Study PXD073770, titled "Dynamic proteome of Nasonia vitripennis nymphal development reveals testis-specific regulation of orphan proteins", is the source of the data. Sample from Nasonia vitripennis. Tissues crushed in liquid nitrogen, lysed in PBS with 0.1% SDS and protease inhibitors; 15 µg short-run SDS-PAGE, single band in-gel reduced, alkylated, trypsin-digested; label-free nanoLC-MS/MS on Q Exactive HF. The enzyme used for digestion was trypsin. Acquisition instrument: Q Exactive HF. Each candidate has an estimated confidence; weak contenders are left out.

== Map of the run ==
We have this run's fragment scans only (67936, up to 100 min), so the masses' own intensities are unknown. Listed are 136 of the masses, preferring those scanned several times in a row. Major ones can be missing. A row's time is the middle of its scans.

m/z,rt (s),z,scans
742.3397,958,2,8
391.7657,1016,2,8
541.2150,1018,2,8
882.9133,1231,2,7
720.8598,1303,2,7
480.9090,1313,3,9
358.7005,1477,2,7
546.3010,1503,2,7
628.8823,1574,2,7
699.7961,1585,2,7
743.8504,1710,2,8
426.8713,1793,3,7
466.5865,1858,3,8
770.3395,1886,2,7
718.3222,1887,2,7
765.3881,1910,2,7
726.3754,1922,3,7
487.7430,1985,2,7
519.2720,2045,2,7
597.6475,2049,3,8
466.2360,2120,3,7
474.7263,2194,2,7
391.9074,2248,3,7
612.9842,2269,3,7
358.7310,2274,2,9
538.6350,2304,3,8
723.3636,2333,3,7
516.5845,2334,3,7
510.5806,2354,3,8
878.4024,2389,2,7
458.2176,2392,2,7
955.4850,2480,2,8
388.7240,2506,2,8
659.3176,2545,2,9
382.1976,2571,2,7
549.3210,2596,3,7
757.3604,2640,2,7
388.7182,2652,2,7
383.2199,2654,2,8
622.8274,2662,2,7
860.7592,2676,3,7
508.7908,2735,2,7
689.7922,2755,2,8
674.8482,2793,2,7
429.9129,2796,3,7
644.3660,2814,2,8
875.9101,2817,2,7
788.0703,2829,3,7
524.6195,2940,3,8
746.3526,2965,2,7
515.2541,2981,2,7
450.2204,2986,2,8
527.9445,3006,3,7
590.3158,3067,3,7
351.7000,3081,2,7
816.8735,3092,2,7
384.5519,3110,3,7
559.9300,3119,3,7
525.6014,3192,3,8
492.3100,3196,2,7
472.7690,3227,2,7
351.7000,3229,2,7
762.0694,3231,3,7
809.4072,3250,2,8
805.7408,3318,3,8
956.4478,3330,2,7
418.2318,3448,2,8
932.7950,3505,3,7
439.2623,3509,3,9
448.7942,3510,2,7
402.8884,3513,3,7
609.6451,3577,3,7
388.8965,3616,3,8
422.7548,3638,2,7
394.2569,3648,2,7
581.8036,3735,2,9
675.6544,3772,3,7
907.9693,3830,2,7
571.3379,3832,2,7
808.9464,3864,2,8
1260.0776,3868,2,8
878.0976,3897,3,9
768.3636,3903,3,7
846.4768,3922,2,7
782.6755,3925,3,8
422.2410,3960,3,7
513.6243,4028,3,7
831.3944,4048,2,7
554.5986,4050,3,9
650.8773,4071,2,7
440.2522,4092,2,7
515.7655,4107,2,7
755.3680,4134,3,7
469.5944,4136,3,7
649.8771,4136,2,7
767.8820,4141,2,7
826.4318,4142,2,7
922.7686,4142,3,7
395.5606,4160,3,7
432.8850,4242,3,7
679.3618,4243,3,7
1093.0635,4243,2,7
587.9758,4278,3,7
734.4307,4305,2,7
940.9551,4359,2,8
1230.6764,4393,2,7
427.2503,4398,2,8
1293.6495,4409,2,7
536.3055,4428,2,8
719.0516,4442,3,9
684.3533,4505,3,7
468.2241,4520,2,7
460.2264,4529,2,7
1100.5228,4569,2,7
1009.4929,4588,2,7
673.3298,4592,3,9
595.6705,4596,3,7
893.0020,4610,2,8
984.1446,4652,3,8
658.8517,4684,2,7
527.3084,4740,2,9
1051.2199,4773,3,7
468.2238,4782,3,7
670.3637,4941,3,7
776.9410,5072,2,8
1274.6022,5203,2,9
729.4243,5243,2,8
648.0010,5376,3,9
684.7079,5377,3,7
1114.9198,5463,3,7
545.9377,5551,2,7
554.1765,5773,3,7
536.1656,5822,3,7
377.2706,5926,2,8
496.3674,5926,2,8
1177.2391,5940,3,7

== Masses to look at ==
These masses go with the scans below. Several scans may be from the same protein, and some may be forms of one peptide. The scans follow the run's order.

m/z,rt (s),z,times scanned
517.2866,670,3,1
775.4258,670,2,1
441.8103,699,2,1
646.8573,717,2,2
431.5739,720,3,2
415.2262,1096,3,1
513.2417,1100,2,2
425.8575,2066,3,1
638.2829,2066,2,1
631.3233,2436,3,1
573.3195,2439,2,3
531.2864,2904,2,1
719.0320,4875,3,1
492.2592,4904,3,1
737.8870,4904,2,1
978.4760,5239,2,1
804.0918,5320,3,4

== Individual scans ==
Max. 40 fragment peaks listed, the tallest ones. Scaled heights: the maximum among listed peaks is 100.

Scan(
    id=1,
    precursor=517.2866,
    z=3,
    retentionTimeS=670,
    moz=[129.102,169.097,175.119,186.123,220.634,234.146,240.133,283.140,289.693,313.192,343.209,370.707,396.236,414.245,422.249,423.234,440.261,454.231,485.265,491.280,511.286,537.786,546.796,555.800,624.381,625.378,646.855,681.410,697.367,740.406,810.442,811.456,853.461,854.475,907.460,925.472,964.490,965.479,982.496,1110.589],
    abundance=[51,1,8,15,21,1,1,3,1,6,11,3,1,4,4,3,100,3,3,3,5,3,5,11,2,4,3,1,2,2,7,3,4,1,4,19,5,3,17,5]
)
Labelled peaks:
y1 +R	175.12
y3 +PA	343.21
y4 +P	440.26
y4^2+	220.63
y6 +GK	625.38
y6^2+	313.19
y7 +D	740.41
y7^2+	370.71
y12^2+	646.86
b3 +EKR	414.25
b5 +PL	624.38
b6 +G	681.41
b7 +E	810.44
b8 +D	925.47
b9 +G	982.50
b10 +K	1110.59
b10^2+	555.80
y4-H2O	422.25
y4-NH3	423.23
b2-H2O	240.13
b3-H2O	396.24
b8-H2O	907.46
b8-H2O^2+	454.23
b9-H2O	964.49
b10-H2O^2+	546.80
parent-H2O^3+	511.29
int. PA	169.10
int. GK	186.12
Proposed peptide: EKRPLGEDGKPPAR [very strong, 99%]

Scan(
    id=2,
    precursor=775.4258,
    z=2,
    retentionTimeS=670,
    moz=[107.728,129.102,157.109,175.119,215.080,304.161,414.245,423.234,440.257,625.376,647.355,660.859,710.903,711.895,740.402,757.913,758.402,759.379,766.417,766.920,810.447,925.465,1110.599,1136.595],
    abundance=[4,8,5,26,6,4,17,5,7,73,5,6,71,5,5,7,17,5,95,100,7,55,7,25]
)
The same neutral mass as scan 1, at another charge and at about the same time. Recurring here: scan 1's b3, b7, b8, b10, y1, y4, y6 and y7.
Labelled peaks:
y1 +R	175.12
y4 +PPA	440.26
y6 +GK	625.38
y7 +D	740.40
y11	1136.60
y13^2+ +KR	710.90
b3 +EKR	414.25
b7	810.45
b8 +D	925.47
b10 +GK	1110.60
y1-H2O	157.11
y4-NH3	423.23
parent-H2O^2+	766.42
parent-NH3^2+	766.92
Proposed peptide: EKRPLGEDGKPPAR [strong, 90%]

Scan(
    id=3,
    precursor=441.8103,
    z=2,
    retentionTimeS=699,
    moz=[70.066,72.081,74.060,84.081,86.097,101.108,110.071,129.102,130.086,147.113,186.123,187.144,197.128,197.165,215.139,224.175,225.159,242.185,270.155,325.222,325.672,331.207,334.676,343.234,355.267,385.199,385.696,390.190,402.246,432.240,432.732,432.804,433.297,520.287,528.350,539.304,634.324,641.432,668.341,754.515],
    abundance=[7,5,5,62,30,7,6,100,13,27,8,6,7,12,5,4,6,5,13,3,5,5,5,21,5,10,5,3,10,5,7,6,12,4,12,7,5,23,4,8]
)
Labelled peaks:
y1 +K	147.11
y3 +PV	343.23
y5 +GK	528.35
y6 +I	641.43
y7 +L	754.52
b2 +KL	242.19
b3 +I	355.27
y1-H2O	129.10
y1-NH3	130.09
y3-H2O	325.22
b2-H2O	224.18
b2-NH3	225.16
a1	101.11
parent-H2O^2+	432.80
parent-NH3^2+	433.30
immonium P	70.07
immonium V	72.08
immonium K-NH3	84.08
immonium L/I	86.10
Proposed peptide: KLIGKPVK [very strong, 99%]
Probably mixed in: LTEHAVGR (2+), giving b2 215.14, y3 331.21, y4 402.25, y5 539.30, y6 668.34

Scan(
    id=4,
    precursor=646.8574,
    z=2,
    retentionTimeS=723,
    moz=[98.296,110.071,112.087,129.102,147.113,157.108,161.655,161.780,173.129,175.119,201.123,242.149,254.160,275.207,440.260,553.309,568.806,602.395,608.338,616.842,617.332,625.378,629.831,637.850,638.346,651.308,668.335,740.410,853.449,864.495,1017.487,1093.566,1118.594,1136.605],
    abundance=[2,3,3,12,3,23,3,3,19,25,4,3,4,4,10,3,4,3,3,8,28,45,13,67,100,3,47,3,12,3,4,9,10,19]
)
Compared with scan 2, the neutral mass is about 257.14 Da lighter. The peaks in common include that scan's y1, y4, y6, y7 and y11. Shifted by that mass: scan 2's b7 to 553.31 (b5 here), b8 to 668.34 (b6 here), b10 to 853.45 (b8 here).
Labelled peaks:
y1 +R	175.12
y4 +PPA	440.26
y6 +GK	625.38
y7 +D	740.41
y11	1136.61
y11^2+	568.81
b2 +RP	254.16
b5 +LGE	553.31
b6 +D	668.34
b8 +GK	853.45
b11 +PPA	1118.59
y1-H2O	157.11
b6-NH3	651.31
parent-H2O^2+	637.85
parent-NH3^2+	638.35
immonium R-NH3	112.09
Proposed peptide: RPLGEDGKPPAR [very strong, 99%]

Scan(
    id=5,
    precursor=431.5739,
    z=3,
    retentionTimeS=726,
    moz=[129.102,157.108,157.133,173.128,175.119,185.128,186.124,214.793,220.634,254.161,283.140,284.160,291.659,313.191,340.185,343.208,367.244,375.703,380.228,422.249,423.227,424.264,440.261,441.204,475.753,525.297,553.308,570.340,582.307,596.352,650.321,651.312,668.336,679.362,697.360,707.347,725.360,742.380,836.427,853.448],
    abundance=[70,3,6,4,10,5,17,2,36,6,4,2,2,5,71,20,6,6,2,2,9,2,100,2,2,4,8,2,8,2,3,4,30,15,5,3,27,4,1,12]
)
Same neutral mass as scan 4, in a different charge state and at about the same time. The peaks in common include scan 4's b2, b5, b6, b8, y1 and y4.
Labelled peaks:
y1 +R	175.12
y3 +PA	343.21
y4 +P	440.26
y4^2+	220.63
y6^2+ +GK	313.19
b2 +RP	254.16
b3 +L	367.24
b4 +G	424.26
b5 +E	553.31
b6 +D	668.34
b7 +G	725.36
b8 +K	853.45
b9^2+ +P	475.75
y1-H2O	157.11
y4-H2O	422.25
b6-H2O	650.32
b6-NH3	651.31
b7-H2O	707.35
b8-NH3	836.43
a7	697.36
int. GK	186.12
int. GKPP	380.23
Proposed peptide: RPLGEDGKPPAR [very strong, 99%]

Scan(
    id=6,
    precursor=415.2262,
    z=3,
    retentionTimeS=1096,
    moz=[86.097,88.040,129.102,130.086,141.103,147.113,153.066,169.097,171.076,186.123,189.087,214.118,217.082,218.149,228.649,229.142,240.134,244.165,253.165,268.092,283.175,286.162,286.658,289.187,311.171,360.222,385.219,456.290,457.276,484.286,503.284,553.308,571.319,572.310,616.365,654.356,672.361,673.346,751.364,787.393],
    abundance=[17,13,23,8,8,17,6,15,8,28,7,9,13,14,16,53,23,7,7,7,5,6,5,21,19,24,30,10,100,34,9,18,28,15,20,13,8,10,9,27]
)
Labelled peaks:
y1 +K	147.11
y2 +A	218.15
y3 +A	289.19
y4 +A	360.22
y5 +P	457.28
y5^2+	229.14
y6^2+ +D	286.66
y7 +T	673.35
b3 +IRD	385.22
b4 +V	484.29
b5 +S	571.32
b5^2+	286.16
b6 +T	672.36
b7 +D	787.39
y1-H2O	129.10
y1-NH3	130.09
b2-NH3	253.17
b5-H2O	553.31
b6-H2O	654.36
a4	456.29
int. PA-CO	141.10
int. PA	169.10
int. ST-H2O	171.08
int. ST	189.09
int. AAA	214.12
int. TD	217.08
int. PAA	240.13
int. PAAA	311.17
immonium L/I	86.10
immonium D	88.04
Proposed peptide: IRDVSTDPAAAK [very strong, 99%]

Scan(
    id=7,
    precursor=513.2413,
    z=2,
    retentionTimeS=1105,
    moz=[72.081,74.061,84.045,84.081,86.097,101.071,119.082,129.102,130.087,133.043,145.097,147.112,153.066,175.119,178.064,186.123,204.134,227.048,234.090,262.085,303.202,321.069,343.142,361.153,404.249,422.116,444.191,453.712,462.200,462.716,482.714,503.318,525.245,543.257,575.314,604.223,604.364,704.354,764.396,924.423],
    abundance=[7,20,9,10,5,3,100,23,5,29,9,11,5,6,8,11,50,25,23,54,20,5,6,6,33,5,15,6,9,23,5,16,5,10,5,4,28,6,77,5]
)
Labelled peaks:
y1 +K	147.11
y2 +G	204.13
y3 +V	303.20
y4 +T	404.25
y5 +V	503.32
y6 +T	604.36
y7 +C(+57.02)	764.40
y8 +C(+57.02)	924.42
y8^2+	462.72
b2 +TC(+57.02)	262.09
b3 +C(+57.02)	422.12
y1-H2O	129.10
y1-NH3	130.09
y2-H2O	186.12
y8-H2O^2+	453.71
b5-H2O	604.22
a1	74.06
a2	234.09
int. C(+57.02)C(+57.02)	321.07
int. C(+57.02)TV-H2O	343.14
int. C(+57.02)TV	361.15
int. C(+57.02)TVT	462.20
immonium V	72.08
immonium K-NH3	84.08
immonium C(cam)	133.04
Proposed peptide: TC(+57.02)C(+57.02)TVTVGK [very strong, 99%]

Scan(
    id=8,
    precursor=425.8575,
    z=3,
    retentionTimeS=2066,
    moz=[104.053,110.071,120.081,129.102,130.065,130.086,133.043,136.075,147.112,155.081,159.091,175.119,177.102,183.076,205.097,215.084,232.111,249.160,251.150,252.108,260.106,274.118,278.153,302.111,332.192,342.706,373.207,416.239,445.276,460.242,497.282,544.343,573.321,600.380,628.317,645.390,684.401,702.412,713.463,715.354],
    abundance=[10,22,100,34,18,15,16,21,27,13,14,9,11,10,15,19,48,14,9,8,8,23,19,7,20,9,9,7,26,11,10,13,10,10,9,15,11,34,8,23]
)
Labelled peaks:
y1 +K	147.11
y4 +NHV	497.28
y5 +M	628.32
y6 +S	715.35
b2 +C(+57.02)V	260.11
y1-H2O	129.10
y1-NH3	130.09
a1	133.04
a2	232.11
immonium M	104.05
immonium H	110.07
immonium W	159.09
Proposed peptide: C(+57.02)VDWSMNHVK [very strong, 99%]
Probably mixed in: FGTVLGQK (2+), giving b2 205.10, y3 332.19, y4 445.28, y5 544.34, y6 645.39, y7 702.41

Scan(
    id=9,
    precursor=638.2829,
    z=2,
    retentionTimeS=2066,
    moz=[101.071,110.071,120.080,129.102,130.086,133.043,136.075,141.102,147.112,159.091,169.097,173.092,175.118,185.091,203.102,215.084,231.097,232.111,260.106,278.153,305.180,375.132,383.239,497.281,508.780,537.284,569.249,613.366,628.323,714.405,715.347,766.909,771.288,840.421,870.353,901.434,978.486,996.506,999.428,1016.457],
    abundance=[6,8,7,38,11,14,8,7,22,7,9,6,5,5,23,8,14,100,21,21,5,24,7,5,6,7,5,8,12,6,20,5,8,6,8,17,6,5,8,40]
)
The same neutral mass as scan 8, in a different charge state and at about the same time. The peaks in common include scan 8's b2, y1, y4, y5 and y6.
Labelled peaks:
y1 +K	147.11
y3 +HV	383.24
y4 +N	497.28
y5 +M	628.32
y6 +S	715.35
y7 +W	901.43
y8 +D	1016.46
b2 +C(+57.02)V	260.11
b3 +D	375.13
y1-H2O	129.10
y1-NH3	130.09
y8-NH3	999.43
a1	133.04
a2	232.11
immonium H	110.07
immonium W	159.09
Proposed peptide: C(+57.02)VDWSMNHVK [very strong, 99%]

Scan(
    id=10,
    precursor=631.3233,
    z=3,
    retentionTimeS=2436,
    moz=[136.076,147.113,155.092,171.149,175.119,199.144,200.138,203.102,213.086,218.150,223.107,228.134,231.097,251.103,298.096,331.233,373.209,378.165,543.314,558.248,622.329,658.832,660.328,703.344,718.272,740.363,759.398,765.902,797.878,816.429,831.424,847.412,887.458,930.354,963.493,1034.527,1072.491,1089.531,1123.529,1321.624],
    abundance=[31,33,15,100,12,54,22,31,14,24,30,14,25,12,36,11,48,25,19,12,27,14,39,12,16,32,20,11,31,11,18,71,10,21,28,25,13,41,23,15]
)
Labelled peaks:
y1 +K	147.11
y3 +PE	373.21
y9	1089.53
y11^2+ +VQ	658.83
y12^2+ +Y	740.36
y13^2+ +D	797.88
y14^2+ +V	847.41
b2 +VV	199.14
a2	171.15
int. VQ-CO	200.14
int. VQ	228.13
int. VDY	378.17
immonium Y	136.08
Proposed peptide: VVVDYVQPARDNYPEK [strong, 90%]
Probably mixed in: HC(+57.02)FIC(+57.02)PDIAK (2+), giving y2 218.15, b2 298.10, y3 331.23, y5 543.31, b4 558.25, y6 703.34, y7 816.43, b7 930.35, y8 963.49, y9 1123.53

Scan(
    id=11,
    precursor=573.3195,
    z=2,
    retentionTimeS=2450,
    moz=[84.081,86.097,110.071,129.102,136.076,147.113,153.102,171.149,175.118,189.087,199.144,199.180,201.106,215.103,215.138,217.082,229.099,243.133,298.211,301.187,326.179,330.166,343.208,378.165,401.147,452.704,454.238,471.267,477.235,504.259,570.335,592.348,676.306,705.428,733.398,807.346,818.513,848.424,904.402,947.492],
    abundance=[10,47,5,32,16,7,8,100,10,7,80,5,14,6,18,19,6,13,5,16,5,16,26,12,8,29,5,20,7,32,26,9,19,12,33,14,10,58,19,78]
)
Labelled peaks:
y1 +R	175.12
y3 +PA	343.21
y4 +Q	471.27
y5 +V	570.34
y6 +Y	733.40
y7 +D	848.42
y8 +V	947.49
b2 +VV	199.14
b3 +V	298.21
y3-NH3	326.18
y4-NH3	454.24
a2	171.15
int. VD	215.10
int. VDY	378.17
int. VVDY	477.24
immonium Y	136.08
Proposed peptide: VVVDYVQPAR [very strong, 99%]
Probably mixed in: LEPMGDPTMR (2+), giving b2 243.13, y4 504.26, y6 676.31, y7 807.35, y8 904.40

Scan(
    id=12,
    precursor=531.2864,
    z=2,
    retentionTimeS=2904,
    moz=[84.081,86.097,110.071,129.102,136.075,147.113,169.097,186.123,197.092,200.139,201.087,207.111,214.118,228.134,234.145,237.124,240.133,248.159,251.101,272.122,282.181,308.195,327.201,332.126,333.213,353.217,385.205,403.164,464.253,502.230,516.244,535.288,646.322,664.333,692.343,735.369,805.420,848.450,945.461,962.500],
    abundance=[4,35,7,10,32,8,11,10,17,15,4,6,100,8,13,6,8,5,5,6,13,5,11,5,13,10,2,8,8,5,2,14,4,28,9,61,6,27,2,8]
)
Labelled peaks:
y1 +K	147.11
y2 +S	234.15
y3 +V	333.21
y4 +M	464.25
y5 +A	535.29
y6 +E	664.33
y7 +A	735.37
y8 +I	848.45
y9 +N	962.50
b2 +VN	214.12
b3 +I	327.20
y1-H2O	129.10
y6-H2O	646.32
y9-NH3	945.46
b2-NH3	197.09
a2	186.12
int. NI-CO	200.14
int. AE	201.09
int. NI	228.13
int. AEA	272.12
int. EAM	332.13
int. IAEA	385.21
int. AEAM	403.16
immonium K-NH3	84.08
immonium L/I	86.10
Proposed peptide: VNIAEAMVSK [very strong, 99%]

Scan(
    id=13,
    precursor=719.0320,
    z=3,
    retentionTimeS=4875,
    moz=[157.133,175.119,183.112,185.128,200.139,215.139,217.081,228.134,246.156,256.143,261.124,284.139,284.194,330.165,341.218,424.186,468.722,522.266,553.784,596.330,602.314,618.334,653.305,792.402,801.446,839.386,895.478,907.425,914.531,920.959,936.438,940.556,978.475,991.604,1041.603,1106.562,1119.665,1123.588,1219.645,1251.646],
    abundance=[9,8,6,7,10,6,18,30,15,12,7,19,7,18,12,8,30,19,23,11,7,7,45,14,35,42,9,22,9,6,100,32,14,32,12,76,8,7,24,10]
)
Labelled peaks:
y1 +R	175.12
y2 +A	246.16
y4 +FE	522.27
y5 +M	653.31
y6 +W	839.39
y7 +P	936.44
y7^2+	468.72
y14^2+	920.96
y15^2+ +D	978.48
b2 +AK	200.14
b5 +DFR	618.33
b9	1106.56
b9^2+	553.78
b10 +I	1219.65
b2-NH3	183.11
int. PW-CO	256.14
int. PW	284.14
int. PLYDI	602.31
Proposed peptide: AKDFRPLYDIPWMFEAR [very strong, 99%]

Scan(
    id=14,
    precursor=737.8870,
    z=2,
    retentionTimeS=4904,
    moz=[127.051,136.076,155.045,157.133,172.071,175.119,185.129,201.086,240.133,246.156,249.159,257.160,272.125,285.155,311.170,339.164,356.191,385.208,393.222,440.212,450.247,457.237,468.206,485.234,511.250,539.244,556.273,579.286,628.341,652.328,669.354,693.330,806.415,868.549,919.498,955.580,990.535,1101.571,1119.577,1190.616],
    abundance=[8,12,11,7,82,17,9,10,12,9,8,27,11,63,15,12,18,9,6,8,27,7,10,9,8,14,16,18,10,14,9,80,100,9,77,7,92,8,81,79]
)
Labelled peaks:
y1 +R	175.12
y2 +A	246.16
y3 +F	393.22
y4 +G	450.25
y5 +E	579.29
y6 +N	693.33
y7 +L	806.42
y8 +L	919.50
y9 +A	990.54
y10 +E	1119.58
y11 +A	1190.62
b2 +GN	172.07
b3 +I	285.16
b4 +A	356.19
b5 +E	485.23
b6 +A	556.27
b7 +L	669.35
y10-H2O	1101.57
b2-NH3	155.05
b4-NH3	339.16
b5-NH3	468.21
b6-NH3	539.24
b7-NH3	652.33
a3	257.16
a5	457.24
int. IA-CO	157.13
int. IA	185.13
int. AE	201.09
int. AEA	272.13
int. IAEA	385.21
Proposed peptide: GNIAEALLNEGFAR [very strong, 99%]

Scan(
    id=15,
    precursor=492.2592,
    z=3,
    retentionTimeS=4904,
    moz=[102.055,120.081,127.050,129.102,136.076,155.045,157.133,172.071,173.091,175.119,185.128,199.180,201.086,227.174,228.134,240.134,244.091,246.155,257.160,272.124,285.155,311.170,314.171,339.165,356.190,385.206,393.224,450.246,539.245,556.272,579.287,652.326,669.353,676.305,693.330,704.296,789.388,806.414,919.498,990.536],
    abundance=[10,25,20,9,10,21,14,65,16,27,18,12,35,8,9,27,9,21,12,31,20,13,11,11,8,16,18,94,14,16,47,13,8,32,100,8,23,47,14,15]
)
Same neutral mass as scan 14, in a different charge state and at about the same time. Recurring here: scan 14's y2, y3, y4, y5, y6, y7, y8 and y9.
Labelled peaks:
y1 +R	175.12
y2 +A	246.16
y3 +F	393.22
y4 +G	450.25
y5 +E	579.29
y6 +N	693.33
y7 +L	806.41
y8 +L	919.50
y9 +A	990.54
b2 +GN	172.07
b3 +I	285.16
b4 +A	356.19
b6 +EA	556.27
b7 +L	669.35
y6-NH3	676.31
y7-NH3	789.39
b2-NH3	155.05
b4-NH3	339.17
b6-NH3	539.25
b7-NH3	652.33
a3	257.16
int. IA-CO	157.13
int. AE-CO	173.09
int. IA	185.13
int. LL-CO	199.18
int. AE	201.09
int. LL	227.17
int. NI	228.13
int. NE	244.09
int. AEA	272.12
int. IAE	314.17
int. IAEA	385.21
immonium E	102.06
immonium F	120.08
Proposed peptide: GNIAEALLNEGFAR [very strong, 99%]

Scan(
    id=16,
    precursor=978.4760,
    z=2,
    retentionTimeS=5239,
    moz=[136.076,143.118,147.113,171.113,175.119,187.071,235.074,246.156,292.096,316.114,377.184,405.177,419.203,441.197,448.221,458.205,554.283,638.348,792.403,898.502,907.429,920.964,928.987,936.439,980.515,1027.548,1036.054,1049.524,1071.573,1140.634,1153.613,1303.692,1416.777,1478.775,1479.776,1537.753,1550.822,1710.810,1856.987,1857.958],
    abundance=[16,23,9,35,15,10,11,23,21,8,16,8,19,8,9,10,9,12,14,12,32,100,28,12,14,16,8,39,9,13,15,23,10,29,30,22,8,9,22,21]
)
Relative to scan 13, this peptide measures about 199.14 Da lighter. The peaks in common include scan 13's y1, y2, y7 and y14^2+. Shifted by that mass: scan 13's b5 to 419.20 (b3 here), b9 to 907.43 (b7 here).
Labelled peaks:
y1 +R	175.12
y2 +A	246.16
y7	936.44
y8 +I	1049.52
y12	1537.75
y14^2+ +FR	920.96
b3 +DFR	419.20
b6 +PLY	792.40
b7 +D	907.43
b13	1710.81
immonium Y	136.08
Proposed peptide: DFRPLYDIPWMFEAR [very strong, 99%]
Probably mixed in: SM(+15.99)GLAPDLPEDLYYLIK (2+), giving y1 147.11, b2 235.07, b3 292.10, b4 405.18, y9 1153.61, y12 1478.78

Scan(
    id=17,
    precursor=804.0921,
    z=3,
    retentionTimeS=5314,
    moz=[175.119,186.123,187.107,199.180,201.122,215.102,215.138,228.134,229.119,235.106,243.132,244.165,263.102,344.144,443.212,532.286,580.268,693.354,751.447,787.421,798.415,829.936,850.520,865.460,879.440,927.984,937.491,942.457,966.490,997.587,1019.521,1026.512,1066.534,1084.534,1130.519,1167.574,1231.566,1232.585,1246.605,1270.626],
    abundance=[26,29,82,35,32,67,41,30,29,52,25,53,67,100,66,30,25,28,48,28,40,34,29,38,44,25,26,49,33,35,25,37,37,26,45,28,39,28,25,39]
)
Labelled peaks:
y2 +PK	244.17
y7	751.45
y8 +V	850.52
y9 +F	997.59
y17^2+	927.98
b2 +DV	215.10
b3 +E	344.14
b4 +V	443.21
b7 +ILE	798.42
a2	187.11
Proposed peptide: DVEVILESANNTQFVGSILHPK [strong, 90%]

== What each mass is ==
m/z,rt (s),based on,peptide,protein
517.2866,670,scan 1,EKRPLGEDGKPPAR,Staphylococcal nuclease domain-containing protein 1 (A0A7M7H6T8)
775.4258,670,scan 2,EKRPLGEDGKPPAR,Staphylococcal nuclease domain-containing protein 1 (A0A7M7H6T8)
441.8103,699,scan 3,KLIGKPVK,Staphylococcal nuclease domain-containing protein 1 (A0A7M7H6T8)
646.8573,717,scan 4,RPLGEDGKPPAR,Staphylococcal nuclease domain-containing protein 1 (A0A7M7H6T8)
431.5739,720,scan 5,RPLGEDGKPPAR,Staphylococcal nuclease domain-containing protein 1 (A0A7M7H6T8)
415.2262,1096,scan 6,IRDVSTDPAAAK,Staphylococcal nuclease domain-containing protein 1 (A0A7M7H6T8)
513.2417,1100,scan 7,TC(+57.02)C(+57.02)TVTVGK,Staphylococcal nuclease domain-containing protein 1 (A0A7M7H6T8)
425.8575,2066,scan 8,C(+57.02)VDWSMNHVK,Staphylococcal nuclease domain-containing protein 1 (A0A7M7H6T8)
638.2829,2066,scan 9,C(+57.02)VDWSMNHVK,Staphylococcal nuclease domain-containing protein 1 (A0A7M7H6T8)
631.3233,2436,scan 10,VVVDYVQPARDNYPEK,Staphylococcal nuclease domain-containing protein 1 (A0A7M7H6T8)
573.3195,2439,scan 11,VVVDYVQPAR,Staphylococcal nuclease domain-containing protein 1 (A0A7M7H6T8)
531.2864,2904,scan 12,VNIAEAMVSK,Staphylococcal nuclease domain-containing protein 1 (A0A7M7H6T8)
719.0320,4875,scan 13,AKDFRPLYDIPWMFEAR,Staphylococcal nuclease domain-containing protein 1 (A0A7M7H6T8)
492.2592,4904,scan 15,GNIAEALLNEGFAR,Staphylococcal nuclease domain-containing protein 1 (A0A7M7H6T8)
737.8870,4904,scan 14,GNIAEALLNEGFAR,Staphylococcal nuclease domain-containing protein 1 (A0A7M7H6T8)
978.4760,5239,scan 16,DFRPLYDIPWMFEAR,Staphylococcal nuclease domain-containing protein 1 (A0A7M7H6T8)
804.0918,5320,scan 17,DVEVILESANNTQFVGSILHPK,Staphylococcal nuclease domain-containing protein 1 (A0A7M7H6T8)

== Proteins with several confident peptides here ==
- Scans 1, 2, 3, 4, 5, 6, 7, 8, 9, 10, 11, 12, 13, 14, 15, 16 and 17: 13 peptides of Staphylococcal nuclease domain-containing protein 1 (A0A7M7H6T8). These scans cover residues 256-301, 370-400, 406-448 and 495-506 of its 905 residues.